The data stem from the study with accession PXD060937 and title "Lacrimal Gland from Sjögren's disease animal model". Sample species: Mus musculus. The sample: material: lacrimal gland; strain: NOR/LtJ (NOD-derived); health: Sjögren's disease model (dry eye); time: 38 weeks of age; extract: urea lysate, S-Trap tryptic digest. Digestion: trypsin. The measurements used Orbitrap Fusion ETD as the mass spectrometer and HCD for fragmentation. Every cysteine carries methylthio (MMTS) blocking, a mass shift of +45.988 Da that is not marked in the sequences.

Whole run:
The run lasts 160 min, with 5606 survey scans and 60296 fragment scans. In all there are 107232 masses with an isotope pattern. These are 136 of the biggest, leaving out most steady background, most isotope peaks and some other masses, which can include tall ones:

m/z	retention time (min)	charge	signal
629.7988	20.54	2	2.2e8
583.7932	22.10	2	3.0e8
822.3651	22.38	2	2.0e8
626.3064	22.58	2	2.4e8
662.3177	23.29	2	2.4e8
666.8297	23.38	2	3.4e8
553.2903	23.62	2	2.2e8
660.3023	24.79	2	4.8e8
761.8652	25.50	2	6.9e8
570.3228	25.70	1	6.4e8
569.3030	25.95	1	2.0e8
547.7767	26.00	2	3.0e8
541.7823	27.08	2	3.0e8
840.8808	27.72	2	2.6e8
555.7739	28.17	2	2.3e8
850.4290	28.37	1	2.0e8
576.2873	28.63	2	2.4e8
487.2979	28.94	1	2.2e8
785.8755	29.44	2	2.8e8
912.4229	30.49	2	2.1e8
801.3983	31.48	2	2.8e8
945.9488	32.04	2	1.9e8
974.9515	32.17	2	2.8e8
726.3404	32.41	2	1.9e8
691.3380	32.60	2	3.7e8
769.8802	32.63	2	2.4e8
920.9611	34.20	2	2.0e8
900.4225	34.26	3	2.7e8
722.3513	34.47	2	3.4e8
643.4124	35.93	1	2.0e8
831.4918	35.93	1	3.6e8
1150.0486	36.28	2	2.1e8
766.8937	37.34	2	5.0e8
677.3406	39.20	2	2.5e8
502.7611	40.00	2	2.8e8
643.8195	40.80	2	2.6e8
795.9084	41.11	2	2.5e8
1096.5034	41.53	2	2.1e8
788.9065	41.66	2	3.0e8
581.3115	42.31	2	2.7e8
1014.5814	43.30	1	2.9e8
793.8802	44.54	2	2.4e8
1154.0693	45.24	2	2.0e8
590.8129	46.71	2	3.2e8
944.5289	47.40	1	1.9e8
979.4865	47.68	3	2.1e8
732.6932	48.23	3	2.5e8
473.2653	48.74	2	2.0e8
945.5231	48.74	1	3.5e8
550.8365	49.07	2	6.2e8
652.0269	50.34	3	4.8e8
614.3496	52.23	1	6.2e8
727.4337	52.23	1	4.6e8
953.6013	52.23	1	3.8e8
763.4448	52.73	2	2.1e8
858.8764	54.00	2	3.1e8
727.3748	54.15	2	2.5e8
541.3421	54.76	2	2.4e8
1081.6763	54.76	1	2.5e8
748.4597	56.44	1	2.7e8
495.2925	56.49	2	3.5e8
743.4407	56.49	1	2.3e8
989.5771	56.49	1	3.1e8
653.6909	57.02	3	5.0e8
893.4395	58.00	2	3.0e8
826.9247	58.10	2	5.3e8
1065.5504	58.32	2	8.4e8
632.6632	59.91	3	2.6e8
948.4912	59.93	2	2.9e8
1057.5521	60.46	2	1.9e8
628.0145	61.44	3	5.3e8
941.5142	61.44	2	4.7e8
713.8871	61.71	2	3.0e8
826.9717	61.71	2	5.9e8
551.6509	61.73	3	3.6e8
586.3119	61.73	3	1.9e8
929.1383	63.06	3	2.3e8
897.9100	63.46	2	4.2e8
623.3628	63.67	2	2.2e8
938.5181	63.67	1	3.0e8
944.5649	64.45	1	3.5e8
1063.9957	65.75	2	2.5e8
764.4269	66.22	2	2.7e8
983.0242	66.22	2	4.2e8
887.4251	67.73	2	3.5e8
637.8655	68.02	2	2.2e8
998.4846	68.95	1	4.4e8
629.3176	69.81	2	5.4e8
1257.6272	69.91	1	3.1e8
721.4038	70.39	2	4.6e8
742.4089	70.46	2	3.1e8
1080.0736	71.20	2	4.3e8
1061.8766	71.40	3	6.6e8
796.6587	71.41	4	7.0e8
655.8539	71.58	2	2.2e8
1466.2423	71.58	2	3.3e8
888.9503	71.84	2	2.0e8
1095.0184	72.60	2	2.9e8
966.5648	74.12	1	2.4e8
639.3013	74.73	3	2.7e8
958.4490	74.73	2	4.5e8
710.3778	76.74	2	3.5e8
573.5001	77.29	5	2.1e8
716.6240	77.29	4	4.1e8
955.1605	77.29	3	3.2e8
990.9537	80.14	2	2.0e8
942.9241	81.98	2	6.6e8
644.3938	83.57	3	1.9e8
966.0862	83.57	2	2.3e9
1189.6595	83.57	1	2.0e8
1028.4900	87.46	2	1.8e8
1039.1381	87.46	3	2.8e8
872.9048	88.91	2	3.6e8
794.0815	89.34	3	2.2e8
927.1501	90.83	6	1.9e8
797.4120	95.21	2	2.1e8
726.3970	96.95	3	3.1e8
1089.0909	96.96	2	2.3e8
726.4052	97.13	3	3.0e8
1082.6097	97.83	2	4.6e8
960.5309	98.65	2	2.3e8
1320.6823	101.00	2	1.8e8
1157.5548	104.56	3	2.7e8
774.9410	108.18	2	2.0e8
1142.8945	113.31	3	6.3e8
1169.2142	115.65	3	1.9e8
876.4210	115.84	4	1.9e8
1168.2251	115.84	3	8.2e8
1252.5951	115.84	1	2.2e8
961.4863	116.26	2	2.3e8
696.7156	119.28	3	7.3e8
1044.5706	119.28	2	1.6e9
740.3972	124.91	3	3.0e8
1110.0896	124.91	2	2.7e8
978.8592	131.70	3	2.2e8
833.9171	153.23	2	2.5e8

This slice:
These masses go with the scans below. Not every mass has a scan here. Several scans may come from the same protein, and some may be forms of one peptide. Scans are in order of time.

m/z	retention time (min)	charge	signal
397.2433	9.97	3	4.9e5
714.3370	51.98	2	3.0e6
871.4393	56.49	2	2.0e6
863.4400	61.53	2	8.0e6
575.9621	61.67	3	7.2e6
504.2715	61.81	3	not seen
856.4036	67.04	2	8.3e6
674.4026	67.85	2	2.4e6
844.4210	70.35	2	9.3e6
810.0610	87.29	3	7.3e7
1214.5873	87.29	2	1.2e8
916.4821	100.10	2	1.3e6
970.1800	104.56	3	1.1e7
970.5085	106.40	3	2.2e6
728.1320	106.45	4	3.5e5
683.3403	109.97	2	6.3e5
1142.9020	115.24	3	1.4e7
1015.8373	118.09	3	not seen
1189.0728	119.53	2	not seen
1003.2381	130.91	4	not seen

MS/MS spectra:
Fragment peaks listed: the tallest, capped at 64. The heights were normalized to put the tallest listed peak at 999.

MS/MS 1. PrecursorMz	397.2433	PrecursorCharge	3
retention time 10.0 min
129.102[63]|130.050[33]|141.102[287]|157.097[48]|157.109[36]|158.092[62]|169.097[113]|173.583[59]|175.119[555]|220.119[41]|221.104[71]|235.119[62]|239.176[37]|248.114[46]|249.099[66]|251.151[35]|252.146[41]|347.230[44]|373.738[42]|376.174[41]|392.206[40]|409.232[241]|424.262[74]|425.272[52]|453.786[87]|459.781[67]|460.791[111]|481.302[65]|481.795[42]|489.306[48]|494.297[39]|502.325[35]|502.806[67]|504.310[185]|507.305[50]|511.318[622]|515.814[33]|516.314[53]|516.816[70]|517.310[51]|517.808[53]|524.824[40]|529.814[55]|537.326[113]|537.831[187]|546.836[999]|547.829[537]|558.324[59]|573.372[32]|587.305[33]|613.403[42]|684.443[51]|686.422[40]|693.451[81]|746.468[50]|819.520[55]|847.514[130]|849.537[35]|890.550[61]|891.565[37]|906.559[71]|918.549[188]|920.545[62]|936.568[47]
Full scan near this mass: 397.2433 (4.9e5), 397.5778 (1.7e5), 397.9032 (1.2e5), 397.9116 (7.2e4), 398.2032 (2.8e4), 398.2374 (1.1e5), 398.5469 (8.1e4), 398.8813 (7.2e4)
Leading candidate: RPLHQRARR
Estimated confidence: about even, 40%
Fragment assignments: {"y1": 175.12, "y5": 686.42, "y7": 936.57, "y8^2+": 517.31, "b4": 504.31, "y1-H2O": 157.11, "y1-NH3": 158.09, "y8^2+ M+1": 517.81}

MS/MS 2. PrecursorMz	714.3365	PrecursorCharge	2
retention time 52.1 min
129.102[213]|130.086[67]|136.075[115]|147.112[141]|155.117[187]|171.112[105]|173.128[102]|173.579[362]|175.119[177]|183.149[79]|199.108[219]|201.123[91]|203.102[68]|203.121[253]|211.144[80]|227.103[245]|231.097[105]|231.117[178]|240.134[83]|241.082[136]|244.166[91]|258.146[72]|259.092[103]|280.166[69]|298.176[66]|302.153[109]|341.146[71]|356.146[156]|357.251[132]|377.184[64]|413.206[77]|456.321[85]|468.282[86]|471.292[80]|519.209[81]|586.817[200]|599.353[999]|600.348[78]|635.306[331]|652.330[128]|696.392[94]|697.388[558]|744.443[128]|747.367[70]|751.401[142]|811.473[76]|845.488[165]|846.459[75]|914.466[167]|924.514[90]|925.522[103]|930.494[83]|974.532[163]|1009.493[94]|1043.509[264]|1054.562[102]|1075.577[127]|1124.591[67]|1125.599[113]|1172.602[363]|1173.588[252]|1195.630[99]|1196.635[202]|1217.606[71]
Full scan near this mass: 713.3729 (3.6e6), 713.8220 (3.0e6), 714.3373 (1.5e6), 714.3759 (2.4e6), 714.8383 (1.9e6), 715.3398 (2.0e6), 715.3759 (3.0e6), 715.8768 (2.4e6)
Leading candidate: GTPEEYVNYVEK
Estimated confidence: highly likely, 90%
From: ABPA2 (Scgb1b2, O35176)
Fragment assignments: {"y1": 147.11, "y5": 652.33, "y6": 751.40, "y7": 914.47, "y8": 1043.51, "y10^2+": 635.31, "y1-H2O": 129.10, "y1-NH3": 130.09, "y2-H2O": 258.15, "imm Y": 136.08}

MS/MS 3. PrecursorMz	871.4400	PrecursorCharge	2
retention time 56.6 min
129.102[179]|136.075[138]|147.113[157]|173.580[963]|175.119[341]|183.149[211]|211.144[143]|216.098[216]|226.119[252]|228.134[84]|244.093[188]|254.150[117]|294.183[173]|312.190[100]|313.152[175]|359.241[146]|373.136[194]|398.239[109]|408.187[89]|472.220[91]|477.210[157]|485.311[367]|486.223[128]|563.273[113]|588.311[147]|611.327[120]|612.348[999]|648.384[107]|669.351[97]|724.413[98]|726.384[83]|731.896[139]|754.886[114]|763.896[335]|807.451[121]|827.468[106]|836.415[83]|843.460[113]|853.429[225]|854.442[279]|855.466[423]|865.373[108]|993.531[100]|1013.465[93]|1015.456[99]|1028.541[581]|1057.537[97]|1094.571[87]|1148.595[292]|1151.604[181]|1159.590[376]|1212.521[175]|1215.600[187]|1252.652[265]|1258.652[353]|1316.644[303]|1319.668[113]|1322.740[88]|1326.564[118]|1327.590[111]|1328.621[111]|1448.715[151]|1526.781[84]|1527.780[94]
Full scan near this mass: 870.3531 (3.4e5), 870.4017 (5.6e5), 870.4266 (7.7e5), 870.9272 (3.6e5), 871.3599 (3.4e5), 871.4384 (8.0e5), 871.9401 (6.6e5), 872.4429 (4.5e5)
Leading candidate: TNPITGTWM[Oxidation]LHDAIR
Estimated confidence: highly likely, 95%
From: Uncharacterized protein (Gm5570, Q3UYE3)
Fragment assignments: {"y1": 175.12, "y3": 359.24, "y5": 611.33, "y6": 724.41, "y8": 1057.54, "y10": 1215.60, "y11": 1316.64, "y13": 1526.78, "y13^2+": 763.90, "b2": 216.10, "b3": 313.15, "y7-CH4SO": 807.45, "y8-CH4SO": 993.53, "y9-CH4SO": 1094.57, "y10-CH4SO": 1151.60, "y11-CH4SO": 1252.65, "y13-CH4SO^2+": 731.90, "y13-H2O^2+": 754.89, "b8-H2O": 853.43, "y13 M+1": 1527.78}

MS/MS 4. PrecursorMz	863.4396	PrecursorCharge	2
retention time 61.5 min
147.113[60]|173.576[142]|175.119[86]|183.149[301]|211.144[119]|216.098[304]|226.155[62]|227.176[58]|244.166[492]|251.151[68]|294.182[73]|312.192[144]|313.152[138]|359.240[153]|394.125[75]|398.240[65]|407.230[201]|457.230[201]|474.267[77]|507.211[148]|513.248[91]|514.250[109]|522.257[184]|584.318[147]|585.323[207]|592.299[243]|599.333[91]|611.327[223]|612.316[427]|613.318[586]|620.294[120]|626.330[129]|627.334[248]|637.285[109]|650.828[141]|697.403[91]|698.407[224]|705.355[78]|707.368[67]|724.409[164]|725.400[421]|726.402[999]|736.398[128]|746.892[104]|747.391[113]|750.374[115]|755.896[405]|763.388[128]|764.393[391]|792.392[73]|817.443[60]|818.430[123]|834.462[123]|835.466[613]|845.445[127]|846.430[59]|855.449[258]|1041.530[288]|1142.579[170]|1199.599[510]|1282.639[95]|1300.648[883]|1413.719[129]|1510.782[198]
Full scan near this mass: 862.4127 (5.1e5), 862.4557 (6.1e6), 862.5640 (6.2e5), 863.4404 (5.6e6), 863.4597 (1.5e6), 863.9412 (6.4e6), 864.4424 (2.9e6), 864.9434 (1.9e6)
Against scan 3, the neutral mass is about 16.00 Da lighter. Recurring here: that scan's b2, b3, y1, y3, y5 and y6. Moved by the same mass, divided by the ion's charge: that scan's y8 to 1041.53, y10 to 1199.60, y11 to 1300.65, y13 to 1510.78, y13^2+ to 755.90.
Leading candidate: TNPITGTWMLHDAIR
Estimated confidence: almost certain, 99%
From: Uncharacterized protein (Gm5570, Q3UYE3)
Fragment assignments: {"y1": 175.12, "y3": 359.24, "y4": 474.27, "y5": 611.33, "y6": 724.41, "y7": 855.45, "y8": 1041.53, "y9": 1142.58, "y10": 1199.60, "y11": 1300.65, "y11^2+": 650.83, "y12": 1413.72, "y12^2+": 707.37, "y13": 1510.78, "y13^2+": 755.90, "b2": 216.10, "b3": 313.15, "y11-H2O": 1282.64, "y13-H2O^2+": 746.89, "int(PIT-H2O)": 294.18, "int(PIT)": 312.19, "y13-H2O^2+ M+1": 747.39}

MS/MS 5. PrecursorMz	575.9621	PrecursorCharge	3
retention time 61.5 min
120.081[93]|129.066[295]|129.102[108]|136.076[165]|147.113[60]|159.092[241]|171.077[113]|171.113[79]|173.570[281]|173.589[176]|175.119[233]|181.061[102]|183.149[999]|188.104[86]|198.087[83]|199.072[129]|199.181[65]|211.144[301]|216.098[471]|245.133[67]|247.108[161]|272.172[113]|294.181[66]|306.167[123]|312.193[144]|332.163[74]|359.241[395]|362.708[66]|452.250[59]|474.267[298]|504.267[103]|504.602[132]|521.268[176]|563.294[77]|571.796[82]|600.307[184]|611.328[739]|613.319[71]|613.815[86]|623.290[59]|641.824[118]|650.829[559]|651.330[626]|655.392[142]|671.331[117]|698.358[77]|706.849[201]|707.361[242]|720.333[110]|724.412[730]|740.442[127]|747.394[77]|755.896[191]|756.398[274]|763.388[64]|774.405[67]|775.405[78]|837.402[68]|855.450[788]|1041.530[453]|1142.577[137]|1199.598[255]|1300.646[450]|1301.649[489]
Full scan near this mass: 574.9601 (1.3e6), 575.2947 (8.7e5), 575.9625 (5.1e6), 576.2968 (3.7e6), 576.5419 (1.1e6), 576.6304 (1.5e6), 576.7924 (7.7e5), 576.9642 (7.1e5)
The same neutral mass as scan 4, in a different charge state and at about the same time. Recurring here: scan 4's y6, y7, y8, y9, y10, y11, y11^2+ and y13^2+.
Leading candidate: TNPITGTWMLHDAIR
Estimated confidence: almost certain, 99%
From: Uncharacterized protein (Gm5570, Q3UYE3)
Fragment assignments: {"y1": 175.12, "y3": 359.24, "y4": 474.27, "y5": 611.33, "y5^2+": 306.17, "y6": 724.41, "y6^2+": 362.71, "y7": 855.45, "y8": 1041.53, "y8^2+": 521.27, "y9": 1142.58, "y9^2+": 571.80, "y10": 1199.60, "y10^2+": 600.31, "y11": 1300.65, "y11^2+": 650.83, "y13^2+": 755.90, "y13^3+": 504.27, "b2": 216.10, "y11-H2O^2+": 641.82, "y12-H2O^2+": 698.36, "b2-H2O": 198.09, "b2-NH3": 199.07, "a2": 188.10, "int(PI-CO)": 183.15, "int(PI)": 211.14, "int(ML)": 245.13, "int(PIT-H2O)": 294.18, "int(PIT)": 312.19, "imm W": 159.09, "y13^3+ M+1": 504.60, "y11^2+ M+1": 651.33, "y13^2+ M+1": 756.40, "y11 M+1": 1301.65}

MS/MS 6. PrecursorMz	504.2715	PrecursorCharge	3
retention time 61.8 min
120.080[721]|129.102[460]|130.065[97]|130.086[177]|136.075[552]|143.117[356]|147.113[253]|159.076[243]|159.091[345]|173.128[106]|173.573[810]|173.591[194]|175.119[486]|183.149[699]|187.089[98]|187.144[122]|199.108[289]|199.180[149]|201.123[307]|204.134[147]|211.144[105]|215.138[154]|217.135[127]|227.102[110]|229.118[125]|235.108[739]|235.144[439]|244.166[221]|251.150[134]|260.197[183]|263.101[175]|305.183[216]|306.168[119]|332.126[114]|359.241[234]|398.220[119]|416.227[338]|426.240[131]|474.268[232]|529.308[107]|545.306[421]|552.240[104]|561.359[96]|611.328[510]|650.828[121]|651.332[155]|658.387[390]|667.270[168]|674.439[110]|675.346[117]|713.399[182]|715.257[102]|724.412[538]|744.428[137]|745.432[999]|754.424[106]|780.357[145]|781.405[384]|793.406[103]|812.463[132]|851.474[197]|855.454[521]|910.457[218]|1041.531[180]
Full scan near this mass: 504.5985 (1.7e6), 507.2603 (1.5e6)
Relative to scan 5, the neutral mass is about 215.07 Da lighter. The peaks in common include that scan's y3, y4, y5, y5^2+, y6, y7, y8 and y11^2+.
Leading candidate: PITGTWMLHDAIR
Estimated confidence: highly likely, 90%
From: Uncharacterized protein (Gm5570, Q3UYE3)
Fragment assignments: {"y1": 175.12, "y3": 359.24, "y4": 474.27, "y5": 611.33, "y5^2+": 306.17, "y6": 724.41, "y7": 855.45, "y8": 1041.53, "y11^2+": 650.83, "b2": 211.14, "a2": 183.15, "imm W": 159.09, "y11^2+ M+1": 651.33}

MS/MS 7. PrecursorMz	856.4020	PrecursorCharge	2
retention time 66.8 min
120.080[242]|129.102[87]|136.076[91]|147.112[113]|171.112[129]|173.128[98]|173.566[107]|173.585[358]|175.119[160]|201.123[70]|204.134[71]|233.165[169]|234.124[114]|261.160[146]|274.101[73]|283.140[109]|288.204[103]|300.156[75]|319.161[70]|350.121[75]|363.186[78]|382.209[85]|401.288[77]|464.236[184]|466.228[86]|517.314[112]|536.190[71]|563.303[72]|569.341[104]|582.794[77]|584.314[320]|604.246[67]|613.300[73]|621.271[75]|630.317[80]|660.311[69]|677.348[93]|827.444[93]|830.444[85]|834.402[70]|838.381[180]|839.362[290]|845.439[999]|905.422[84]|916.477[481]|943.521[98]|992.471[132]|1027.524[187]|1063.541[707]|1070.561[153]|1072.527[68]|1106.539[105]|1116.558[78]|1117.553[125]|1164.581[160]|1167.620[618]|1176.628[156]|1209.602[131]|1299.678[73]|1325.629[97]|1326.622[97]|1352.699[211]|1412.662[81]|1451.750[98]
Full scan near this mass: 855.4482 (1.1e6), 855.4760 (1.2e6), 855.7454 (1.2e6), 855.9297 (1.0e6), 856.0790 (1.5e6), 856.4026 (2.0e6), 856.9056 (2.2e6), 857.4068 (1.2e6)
Leading candidate: LGESCIFAPANVTSEK
Estimated confidence: almost certain, 99%
From: 3-hydroxyacyl-CoA dehydrogenase type-2 (Hsd17b10, A2AFQ2)
Fragment assignments: {"y1": 147.11, "y3": 363.19, "y4": 464.24, "y5": 563.30, "y6": 677.35, "y8": 845.44, "y9": 916.48, "y10": 1063.54, "y11": 1176.63, "y12": 1325.63, "y13": 1412.66, "b2": 171.11, "b3": 300.16, "b5": 536.19, "y1-H2O": 129.10, "y6-NH3": 660.31, "int(GES)": 274.10, "int(PAN)": 283.14, "int(SCI)": 350.12, "int(PANV)": 382.21, "imm F": 120.08, "y12 M+1": 1326.62}

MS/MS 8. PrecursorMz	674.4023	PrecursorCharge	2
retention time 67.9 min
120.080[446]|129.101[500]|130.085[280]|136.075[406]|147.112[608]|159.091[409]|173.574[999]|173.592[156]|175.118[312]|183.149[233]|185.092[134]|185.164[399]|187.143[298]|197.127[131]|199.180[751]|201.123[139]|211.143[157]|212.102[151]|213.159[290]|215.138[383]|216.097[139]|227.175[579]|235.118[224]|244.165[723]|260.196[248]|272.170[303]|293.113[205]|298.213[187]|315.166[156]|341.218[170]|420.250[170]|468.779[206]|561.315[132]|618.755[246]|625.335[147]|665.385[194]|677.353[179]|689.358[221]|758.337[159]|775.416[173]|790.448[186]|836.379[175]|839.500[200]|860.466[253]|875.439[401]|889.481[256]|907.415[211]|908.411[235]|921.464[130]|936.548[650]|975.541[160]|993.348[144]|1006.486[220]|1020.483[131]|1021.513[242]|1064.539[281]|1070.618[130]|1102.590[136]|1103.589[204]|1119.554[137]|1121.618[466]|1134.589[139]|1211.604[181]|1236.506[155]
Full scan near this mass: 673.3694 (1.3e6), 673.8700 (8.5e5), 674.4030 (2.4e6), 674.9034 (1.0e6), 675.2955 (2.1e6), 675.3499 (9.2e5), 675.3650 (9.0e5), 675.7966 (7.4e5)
Leading candidate: LLANPHELSLLK
Estimated confidence: almost certain, 99%
From: Protein DDI1 homolog 2 (Ddi2, A2ADY9)
Fragment assignments: {"y1": 147.11, "y2": 260.20, "y7": 839.50, "y7^2+": 420.25, "y8": 936.55, "y8^2+": 468.78, "y10": 1121.62, "y10^2+": 561.32, "b2": 227.18, "b3": 298.21, "b7": 775.42, "b9": 975.54, "y1-H2O": 129.10, "y1-NH3": 130.09, "b10-H2O": 1070.62, "a2": 199.18, "precursor-H2O^2+": 665.39}

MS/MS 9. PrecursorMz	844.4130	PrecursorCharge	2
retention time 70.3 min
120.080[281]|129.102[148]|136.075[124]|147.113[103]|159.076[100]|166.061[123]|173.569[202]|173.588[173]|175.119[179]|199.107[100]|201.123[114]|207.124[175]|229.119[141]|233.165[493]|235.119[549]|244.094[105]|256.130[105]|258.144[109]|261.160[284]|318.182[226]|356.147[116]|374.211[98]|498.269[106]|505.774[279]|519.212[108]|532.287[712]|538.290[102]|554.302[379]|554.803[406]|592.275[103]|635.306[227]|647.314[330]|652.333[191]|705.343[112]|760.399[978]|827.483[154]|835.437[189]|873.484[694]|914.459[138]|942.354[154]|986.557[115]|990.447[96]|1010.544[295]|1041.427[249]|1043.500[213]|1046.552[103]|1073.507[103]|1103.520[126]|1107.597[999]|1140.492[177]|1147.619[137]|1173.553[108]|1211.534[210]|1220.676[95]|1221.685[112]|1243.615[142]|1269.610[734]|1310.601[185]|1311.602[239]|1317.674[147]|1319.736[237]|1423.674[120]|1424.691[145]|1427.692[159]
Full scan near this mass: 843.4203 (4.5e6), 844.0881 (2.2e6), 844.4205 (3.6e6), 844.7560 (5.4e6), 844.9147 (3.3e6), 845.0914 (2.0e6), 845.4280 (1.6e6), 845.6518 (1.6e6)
Against scan 2, the neutral mass is about 260.15 Da heavier. Recurring here: scan 2's y1, y5, y7, y8 and y10^2+.
Leading candidate: LFGTPEEYVNYVEK
Estimated confidence: almost certain, 99%
From: ABPA2 (Scgb1b2, O35176)
Fragment assignments: {"y1": 147.11, "y4": 538.29, "y5": 652.33, "y7": 914.46, "y8": 1043.50, "y10": 1269.61, "y10^2+": 635.31, "y12": 1427.69, "b2": 261.16, "b3": 318.18, "y1-H2O": 129.10, "y2-H2O": 258.14, "y12-H2O^2+": 705.34, "b5-H2O": 498.27, "a2": 233.17, "int(GTP)": 256.13, "int(PEE)": 356.15, "int(PEEY)": 519.21, "imm F": 120.08, "imm Y": 136.08}

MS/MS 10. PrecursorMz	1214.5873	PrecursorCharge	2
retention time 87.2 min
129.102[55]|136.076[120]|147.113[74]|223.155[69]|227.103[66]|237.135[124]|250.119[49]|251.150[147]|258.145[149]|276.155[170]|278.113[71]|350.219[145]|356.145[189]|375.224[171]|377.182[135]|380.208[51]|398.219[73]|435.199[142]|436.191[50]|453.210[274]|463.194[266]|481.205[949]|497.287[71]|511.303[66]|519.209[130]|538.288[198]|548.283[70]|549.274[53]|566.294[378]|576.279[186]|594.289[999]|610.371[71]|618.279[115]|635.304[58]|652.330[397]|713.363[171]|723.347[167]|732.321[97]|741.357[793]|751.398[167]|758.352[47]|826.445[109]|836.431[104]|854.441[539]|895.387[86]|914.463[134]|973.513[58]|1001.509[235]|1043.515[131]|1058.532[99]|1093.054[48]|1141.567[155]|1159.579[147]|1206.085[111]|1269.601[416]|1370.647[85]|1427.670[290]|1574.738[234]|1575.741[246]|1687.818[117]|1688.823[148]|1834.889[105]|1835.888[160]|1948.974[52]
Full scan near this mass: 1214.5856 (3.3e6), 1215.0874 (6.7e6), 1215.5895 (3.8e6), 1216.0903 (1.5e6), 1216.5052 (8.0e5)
Against scan 9, this peptide measures about 740.35 Da heavier. Recurring here: that scan's y1, y4, y5, y7, y8, y10, y10^2+ and y12. Moved by the same mass: scan 9's b2 to 1001.51 (b8 here), b3 to 1058.53 (b9 here).
Leading candidate: EDVHLFLFGTPEEYVNYVEK
Estimated confidence: almost certain, 99%
From: ABPA2 (Scgb1b2, O35176)
Fragment assignments: {"y1": 147.11, "y2": 276.16, "y3": 375.22, "y4": 538.29, "y5": 652.33, "y6": 751.40, "y7": 914.46, "y8": 1043.52, "y10": 1269.60, "y10^2+": 635.30, "y11": 1370.65, "y12": 1427.67, "y13": 1574.74, "y14": 1687.82, "y15": 1834.89, "b4": 481.21, "b5": 594.29, "b6": 741.36, "b7": 854.44, "b8": 1001.51, "b9": 1058.53, "b10": 1159.58, "y1-H2O": 129.10, "y2-H2O": 258.15, "b4-H2O": 463.19, "b5-H2O": 576.28, "b6-H2O": 723.35, "b7-H2O": 836.43, "b10-H2O": 1141.57, "a4": 453.21, "a5": 566.29, "a6": 713.36, "a7": 826.45, "a8": 973.51, "precursor-NH3^2+": 1206.09, "int(HL-CO)": 223.16, "int(PE)": 227.10, "int(VH)": 237.14, "int(NY-CO)": 250.12, "int(HL)": 251.15, "int(NY)": 278.11, "int(VHL)": 350.22, "int(PEE)": 356.15, "int(YVN)": 377.18, "int(HLF)": 398.22, "int(VHLF)": 497.29, "int(HLFL)": 511.30, "int(PEEY)": 519.21, "int(PEEYV)": 618.28, "int(PEEYVN)": 732.32, "imm Y": 136.08, "y13 M+1": 1575.74, "y14 M+1": 1688.82, "y15 M+1": 1835.89}

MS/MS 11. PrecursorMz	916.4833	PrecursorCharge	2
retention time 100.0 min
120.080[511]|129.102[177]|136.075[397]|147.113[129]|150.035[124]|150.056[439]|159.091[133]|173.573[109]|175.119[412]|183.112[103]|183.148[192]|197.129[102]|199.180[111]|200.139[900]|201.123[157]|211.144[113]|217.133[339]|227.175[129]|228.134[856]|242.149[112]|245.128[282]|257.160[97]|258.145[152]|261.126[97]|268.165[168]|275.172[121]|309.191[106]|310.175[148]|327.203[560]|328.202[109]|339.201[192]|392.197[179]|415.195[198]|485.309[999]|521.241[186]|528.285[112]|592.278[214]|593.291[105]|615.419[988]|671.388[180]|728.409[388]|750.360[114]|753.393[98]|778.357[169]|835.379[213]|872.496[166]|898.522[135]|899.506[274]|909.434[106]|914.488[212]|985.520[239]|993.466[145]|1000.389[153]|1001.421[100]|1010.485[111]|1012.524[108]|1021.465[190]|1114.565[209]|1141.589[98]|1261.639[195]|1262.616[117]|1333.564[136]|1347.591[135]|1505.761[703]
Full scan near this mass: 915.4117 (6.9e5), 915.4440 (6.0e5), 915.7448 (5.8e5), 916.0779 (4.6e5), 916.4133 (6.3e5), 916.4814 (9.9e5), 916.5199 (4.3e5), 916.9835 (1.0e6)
Leading candidate: NLVPFFEAWGWPIQK
Estimated confidence: almost certain, 99%
From: TRPM8 channel-associated factor 2 (Tcaf2, Q921K8)
Fragment assignments: {"y1": 147.11, "y2": 275.17, "y4": 485.31, "y5": 671.39, "y6": 728.41, "y7": 914.49, "y8": 985.52, "y9": 1114.57, "y10": 1261.64, "y12": 1505.76, "b2": 228.13, "b3": 327.20, "y1-H2O": 129.10, "y2-H2O": 257.16, "y2-NH3": 258.15, "b3-H2O": 309.19, "b3-NH3": 310.18, "a2": 200.14, "int(PI-CO)": 183.15, "int(VP)": 197.13, "int(PI)": 211.14, "int(PF-CO)": 217.13, "int(IQ)": 242.15, "int(PF)": 245.13, "int(PIQ)": 339.20, "int(PFF)": 392.20, "int(PFFE)": 521.24, "int(PFFEA)": 592.28, "int(PFFEAW)": 778.36, "imm F": 120.08, "imm W": 159.09}

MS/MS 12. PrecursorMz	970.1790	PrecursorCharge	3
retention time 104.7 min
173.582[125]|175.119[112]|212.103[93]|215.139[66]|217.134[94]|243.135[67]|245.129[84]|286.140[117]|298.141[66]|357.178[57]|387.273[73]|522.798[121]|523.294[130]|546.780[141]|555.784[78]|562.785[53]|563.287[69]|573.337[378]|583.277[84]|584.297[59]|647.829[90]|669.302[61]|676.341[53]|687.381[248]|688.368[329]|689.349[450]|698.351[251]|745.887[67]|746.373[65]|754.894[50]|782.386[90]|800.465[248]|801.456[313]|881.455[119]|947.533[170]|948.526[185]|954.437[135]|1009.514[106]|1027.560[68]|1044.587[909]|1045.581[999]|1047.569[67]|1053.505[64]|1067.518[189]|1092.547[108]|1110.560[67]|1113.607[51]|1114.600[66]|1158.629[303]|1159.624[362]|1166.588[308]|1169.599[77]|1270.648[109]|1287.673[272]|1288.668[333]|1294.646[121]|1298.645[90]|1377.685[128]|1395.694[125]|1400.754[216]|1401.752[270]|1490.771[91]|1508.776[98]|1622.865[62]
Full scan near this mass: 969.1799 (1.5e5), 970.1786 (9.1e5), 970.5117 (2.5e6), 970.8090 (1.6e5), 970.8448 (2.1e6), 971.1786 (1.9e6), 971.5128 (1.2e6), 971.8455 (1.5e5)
Leading candidate: LGDPAEYAHLVQTIIENPFLNGEVIR
Estimated confidence: almost certain, 99%
From: 3-hydroxyacyl-CoA dehydrogenase type-2 (Hsd17b10, A2AFQ2)
Fragment assignments: {"y1": 175.12, "y3": 387.27, "y5": 573.34, "y6": 687.38, "y7": 800.47, "y8": 947.53, "y9": 1044.59, "y9^2+": 522.80, "y10": 1158.63, "y11": 1287.67, "y12": 1400.75, "b3": 286.14, "b6": 583.28, "b9": 954.44, "b10": 1067.52, "b11": 1166.59, "b12": 1294.65, "b12^2+": 647.83, "b13": 1395.69, "b13^2+": 698.35, "b14": 1508.78, "b14^2+": 754.89, "y9-NH3": 1027.56, "y11-NH3": 1270.65, "b13-H2O": 1377.69, "b13-H2O^2+": 689.35, "b14-H2O": 1490.77, "b14-H2O^2+": 745.89, "b14-NH3^2+": 746.37, "int(NP)": 212.10, "int(TI)": 215.14, "int(PF-CO)": 217.13, "int(IE)": 243.14, "int(PF)": 245.13, "int(PAE)": 298.14, "int(IEN)": 357.18, "int(PAEYAH)": 669.30, "y10 M+1": 1159.62, "y11 M+1": 1288.67, "y12 M+1": 1401.75}

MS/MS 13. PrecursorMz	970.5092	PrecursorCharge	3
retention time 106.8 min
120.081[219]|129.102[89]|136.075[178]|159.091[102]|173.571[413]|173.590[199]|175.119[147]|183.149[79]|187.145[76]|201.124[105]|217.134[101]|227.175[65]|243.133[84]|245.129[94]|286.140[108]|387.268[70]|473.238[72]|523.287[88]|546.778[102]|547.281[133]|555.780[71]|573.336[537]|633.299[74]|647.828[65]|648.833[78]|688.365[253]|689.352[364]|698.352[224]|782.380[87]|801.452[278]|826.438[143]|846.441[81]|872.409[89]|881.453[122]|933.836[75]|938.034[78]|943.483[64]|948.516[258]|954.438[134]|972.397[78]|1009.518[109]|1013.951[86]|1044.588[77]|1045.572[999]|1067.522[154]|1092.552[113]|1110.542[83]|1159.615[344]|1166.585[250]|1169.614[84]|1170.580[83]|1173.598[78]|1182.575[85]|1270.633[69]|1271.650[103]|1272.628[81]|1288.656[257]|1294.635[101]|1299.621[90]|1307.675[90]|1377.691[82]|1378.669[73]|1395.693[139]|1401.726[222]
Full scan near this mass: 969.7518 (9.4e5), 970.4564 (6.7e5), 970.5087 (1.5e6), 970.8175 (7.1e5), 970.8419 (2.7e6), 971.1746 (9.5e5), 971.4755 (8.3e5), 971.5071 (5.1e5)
Against scan 12, the neutral mass is about 0.99 Da heavier. Recurring here: scan 12's b11, b12, b12^2+, b13, b13^2+, y1, y3 and y5. Moved by the same mass, divided by the ion's charge: that scan's y6 to 688.37, y7 to 801.45, y8 to 948.52, y9 to 1045.57, y9^2+ to 523.29.
Leading candidate: LGDPAEYAHLVQTIIENPFLN[Deamidated]GEVIR
Estimated confidence: almost certain, 99%
From: 3-hydroxyacyl-CoA dehydrogenase type-2 (Hsd17b10, A2AFQ2)
Fragment assignments: {"y1": 175.12, "y3": 387.27, "y5": 573.34, "y6": 688.37, "y7": 801.45, "y8": 948.52, "y9": 1045.57, "y9^2+": 523.29, "y10": 1159.62, "y11": 1288.66, "y12": 1401.73, "b3": 286.14, "b9": 954.44, "b10": 1067.52, "b11": 1166.59, "b12": 1294.64, "b12^2+": 647.83, "b13": 1395.69, "b13^2+": 698.35, "y11-H2O": 1270.63, "b13-H2O": 1377.69, "b13-NH3": 1378.67, "b13-H2O^2+": 689.35, "int(PF-CO)": 217.13, "int(II)": 227.18, "int(IE)": 243.13, "int(PF)": 245.13, "int(PFLN[Deamidated])": 473.24, "imm F": 120.08, "imm Y": 136.08}

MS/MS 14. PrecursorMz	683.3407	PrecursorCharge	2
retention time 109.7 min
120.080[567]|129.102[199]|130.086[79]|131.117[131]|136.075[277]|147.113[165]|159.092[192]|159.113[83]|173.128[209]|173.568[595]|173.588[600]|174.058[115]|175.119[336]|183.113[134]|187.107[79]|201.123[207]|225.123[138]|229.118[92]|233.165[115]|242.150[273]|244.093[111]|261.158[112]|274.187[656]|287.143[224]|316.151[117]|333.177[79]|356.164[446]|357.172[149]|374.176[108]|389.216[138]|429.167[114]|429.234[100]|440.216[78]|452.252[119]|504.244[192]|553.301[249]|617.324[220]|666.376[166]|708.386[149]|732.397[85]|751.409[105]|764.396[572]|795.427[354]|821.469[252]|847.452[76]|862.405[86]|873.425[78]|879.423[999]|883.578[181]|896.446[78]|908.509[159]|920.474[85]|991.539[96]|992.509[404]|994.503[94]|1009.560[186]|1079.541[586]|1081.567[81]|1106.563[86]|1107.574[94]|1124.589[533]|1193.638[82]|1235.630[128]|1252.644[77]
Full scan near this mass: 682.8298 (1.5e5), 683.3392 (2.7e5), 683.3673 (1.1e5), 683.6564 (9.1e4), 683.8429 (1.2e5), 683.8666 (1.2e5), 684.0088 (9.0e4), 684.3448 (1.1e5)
Leading candidate: [Acetyl]-MLSLDFLDDVR
Estimated confidence: almost certain, 99%
From: Signal peptidase complex catalytic subunit SEC11A (Sec11a, Q9R0P6)
Fragment assignments: {"y1": 175.12, "y2": 274.19, "y3": 389.22, "y4": 504.24, "y5": 617.32, "y6": 764.40, "y7": 879.42, "y7^2+": 440.22, "y8": 992.51, "y9": 1079.54, "b1": 174.06, "b2": 287.14, "b3": 374.18, "y7-NH3": 862.41, "b3-H2O": 356.16, "int(LS-CO)": 173.13, "int(LS-H2O)": 183.11, "int(LS)": 201.12, "int(LD)": 229.12, "int(SLD)": 316.15, "int(LSLD)": 429.23, "imm F": 120.08}
Another precursor seems to contribute: IQDTIEITGTFK, 2+, precursor 683.37. Ions: y1 147.11, b2 242.15, y4 452.25, y5 553.30, y7 795.43, y8 908.51, y9 1009.56, y10 1124.59, y11 1252.64

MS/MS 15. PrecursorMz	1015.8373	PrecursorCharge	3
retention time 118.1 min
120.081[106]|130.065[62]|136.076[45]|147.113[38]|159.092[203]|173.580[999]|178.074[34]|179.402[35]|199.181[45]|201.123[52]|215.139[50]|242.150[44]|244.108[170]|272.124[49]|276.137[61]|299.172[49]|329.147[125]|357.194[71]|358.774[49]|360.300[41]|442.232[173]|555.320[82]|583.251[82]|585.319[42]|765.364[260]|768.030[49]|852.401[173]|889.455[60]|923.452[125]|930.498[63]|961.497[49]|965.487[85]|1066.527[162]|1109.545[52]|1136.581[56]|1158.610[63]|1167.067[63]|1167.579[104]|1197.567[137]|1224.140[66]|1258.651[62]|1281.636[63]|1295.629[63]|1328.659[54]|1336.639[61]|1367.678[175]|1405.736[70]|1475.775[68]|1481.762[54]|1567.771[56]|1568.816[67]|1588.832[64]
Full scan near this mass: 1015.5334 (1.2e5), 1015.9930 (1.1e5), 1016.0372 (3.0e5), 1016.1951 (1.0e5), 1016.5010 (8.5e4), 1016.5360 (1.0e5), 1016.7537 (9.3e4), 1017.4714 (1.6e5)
Leading candidate: WGLQDIDTIIDHASIGIMTLSPFDQMK
Estimated confidence: highly likely, 90%
From: a variant or close relative of Rab3 GTPase-activating protein non-catalytic subunit (Rab3gap2, Q8BMG7)
Fragment assignments: {"y1": 147.11, "y6": 765.36, "y7": 852.40, "y8": 965.49, "y9": 1066.53, "y10": 1197.57, "y12": 1367.68, "y14": 1567.77, "y21^2+": 1167.07, "b2": 244.11, "b3": 357.19, "y24-NH3^2+": 1336.64, "b5-NH3": 583.25, "int(GLQ)": 299.17, "imm F": 120.08, "imm W": 159.09}

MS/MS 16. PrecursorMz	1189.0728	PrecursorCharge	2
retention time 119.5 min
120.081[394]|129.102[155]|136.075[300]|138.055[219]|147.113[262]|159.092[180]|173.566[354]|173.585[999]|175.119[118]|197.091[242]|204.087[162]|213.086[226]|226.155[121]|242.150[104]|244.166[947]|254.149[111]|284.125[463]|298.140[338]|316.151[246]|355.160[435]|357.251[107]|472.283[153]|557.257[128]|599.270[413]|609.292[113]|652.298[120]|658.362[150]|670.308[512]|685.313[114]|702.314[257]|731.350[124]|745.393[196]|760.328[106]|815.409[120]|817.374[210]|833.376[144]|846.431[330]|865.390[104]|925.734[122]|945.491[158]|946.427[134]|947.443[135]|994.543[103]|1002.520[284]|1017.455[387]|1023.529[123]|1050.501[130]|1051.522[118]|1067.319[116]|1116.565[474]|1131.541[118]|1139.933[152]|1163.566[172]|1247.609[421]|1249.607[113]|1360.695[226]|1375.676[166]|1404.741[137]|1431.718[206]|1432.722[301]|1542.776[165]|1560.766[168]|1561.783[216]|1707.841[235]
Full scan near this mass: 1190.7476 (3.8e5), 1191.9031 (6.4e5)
Leading candidate: [Acetyl]-ATTPDAAFEALMNGVTSWDLPK
Estimated confidence: almost certain, 99%
From: TRPM8 channel-associated factor 2 (Tcaf2, Q921K8)
Fragment assignments: {"y1": 147.11, "y2": 244.17, "y3": 357.25, "y4": 472.28, "y5": 658.36, "y6": 745.39, "y7": 846.43, "y8": 945.49, "y9": 1002.52, "y10": 1116.57, "y11": 1247.61, "y12": 1360.70, "y13": 1431.72, "y14": 1560.77, "y15": 1707.84, "b3": 316.15, "b6": 599.27, "b7": 670.31, "b8": 817.37, "b9": 946.43, "b10": 1017.46, "y1-H2O": 129.10, "y2-H2O": 226.16, "y14-H2O": 1542.78, "b2-H2O": 197.09, "b3-H2O": 298.14, "b7-H2O": 652.30, "int(PD)": 213.09, "int(PDA)": 284.13, "int(PDAA)": 355.16, "imm F": 120.08, "imm W": 159.09, "y13 M+1": 1432.72, "y14 M+1": 1561.78}

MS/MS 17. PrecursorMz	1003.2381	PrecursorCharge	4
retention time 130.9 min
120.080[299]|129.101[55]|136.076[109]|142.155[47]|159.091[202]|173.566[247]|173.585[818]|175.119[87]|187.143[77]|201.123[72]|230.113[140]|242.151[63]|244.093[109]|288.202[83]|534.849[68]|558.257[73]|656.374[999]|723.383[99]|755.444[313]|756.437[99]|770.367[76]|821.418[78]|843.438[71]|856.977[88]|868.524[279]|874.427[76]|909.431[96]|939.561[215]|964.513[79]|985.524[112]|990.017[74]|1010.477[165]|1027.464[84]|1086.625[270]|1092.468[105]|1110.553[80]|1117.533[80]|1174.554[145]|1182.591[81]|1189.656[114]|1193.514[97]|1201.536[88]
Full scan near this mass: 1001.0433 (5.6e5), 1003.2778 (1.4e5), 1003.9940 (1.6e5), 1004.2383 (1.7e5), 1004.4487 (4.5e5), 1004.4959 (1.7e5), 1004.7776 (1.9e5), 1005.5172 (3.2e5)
Leading candidate: TQPVEATDNAFWDQFWADTATSVQDVFALVPAAEIR
Estimated confidence: highly likely, 90%
From: Protein HID1 (Hid1, Q8R1F6)
Fragment assignments: {"y1": 175.12, "y2": 288.20, "y6": 656.37, "y7": 755.44, "y8": 868.52, "y9": 939.56, "y10": 1086.63, "b2": 230.11, "b10": 1027.46, "b11": 1174.55, "int(DQ)": 244.09, "imm F": 120.08, "imm W": 159.09}

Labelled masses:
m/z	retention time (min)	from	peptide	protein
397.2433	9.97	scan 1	RPLHQRARR (only a guess)	-
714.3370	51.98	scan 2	GTPEEYVNYVEK	Scgb1b2
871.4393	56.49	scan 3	TNPITGTWM[Oxidation]LHDAIR	Uncharacterized protein (Q3UYE3)
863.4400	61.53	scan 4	TNPITGTWMLHDAIR	Uncharacterized protein (Q3UYE3)
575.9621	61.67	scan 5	TNPITGTWMLHDAIR	Uncharacterized protein (Q3UYE3)
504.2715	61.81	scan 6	PITGTWMLHDAIR	Uncharacterized protein (Q3UYE3)
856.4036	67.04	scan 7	LGESCIFAPANVTSEK	Hsd17b10
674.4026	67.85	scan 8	LLANPHELSLLK	Ddi2
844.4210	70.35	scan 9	LFGTPEEYVNYVEK	Scgb1b2
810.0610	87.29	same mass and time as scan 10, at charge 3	EDVHLFLFGTPEEYVNYVEK	Scgb1b2
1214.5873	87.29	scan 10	EDVHLFLFGTPEEYVNYVEK	Scgb1b2
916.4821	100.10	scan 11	NLVPFFEAWGWPIQK	Tcaf2
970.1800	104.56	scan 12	LGDPAEYAHLVQTIIENPFLNGEVIR	Hsd17b10
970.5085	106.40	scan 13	LGDPAEYAHLVQTIIENPFLN[Deamidated]GEVIR	Hsd17b10
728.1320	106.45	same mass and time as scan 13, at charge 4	LGDPAEYAHLVQTIIENPFLN[Deamidated]GEVIR	Hsd17b10
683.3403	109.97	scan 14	[Acetyl]-MLSLDFLDDVR	Sec11a
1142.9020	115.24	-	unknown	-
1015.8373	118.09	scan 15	WGLQDIDTIIDHASIGIMTLSPFDQMK	a variant or close relative of Rab3gap2
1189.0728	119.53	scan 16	[Acetyl]-ATTPDAAFEALMNGVTSWDLPK	Tcaf2
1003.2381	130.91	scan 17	TQPVEATDNAFWDQFWADTATSVQDVFALVPAAEIR	Hid1

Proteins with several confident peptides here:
- Scans 2, 9 and 10: 3 peptides of ABPA2 (Scgb1b2, O35176). These scans cover residues 31-50 of its 93 residues.
- Scans 3, 4, 5 and 6: 2 peptides of Uncharacterized protein (Gm5570, Q3UYE3). These scans cover residues 75-89 of its 178 residues.
- Scans 7, 12 and 13: 2 peptides of 3-hydroxyacyl-CoA dehydrogenase type-2 (Hsd17b10, A2AFQ2). These scans cover residues 54-69 and 237-262 of its 271 residues.
- Scans 11 and 16: 2 peptides of TRPM8 channel-associated factor 2 (Tcaf2, Q921K8). These scans cover residues 2-23 and 881-895 of its 919 residues.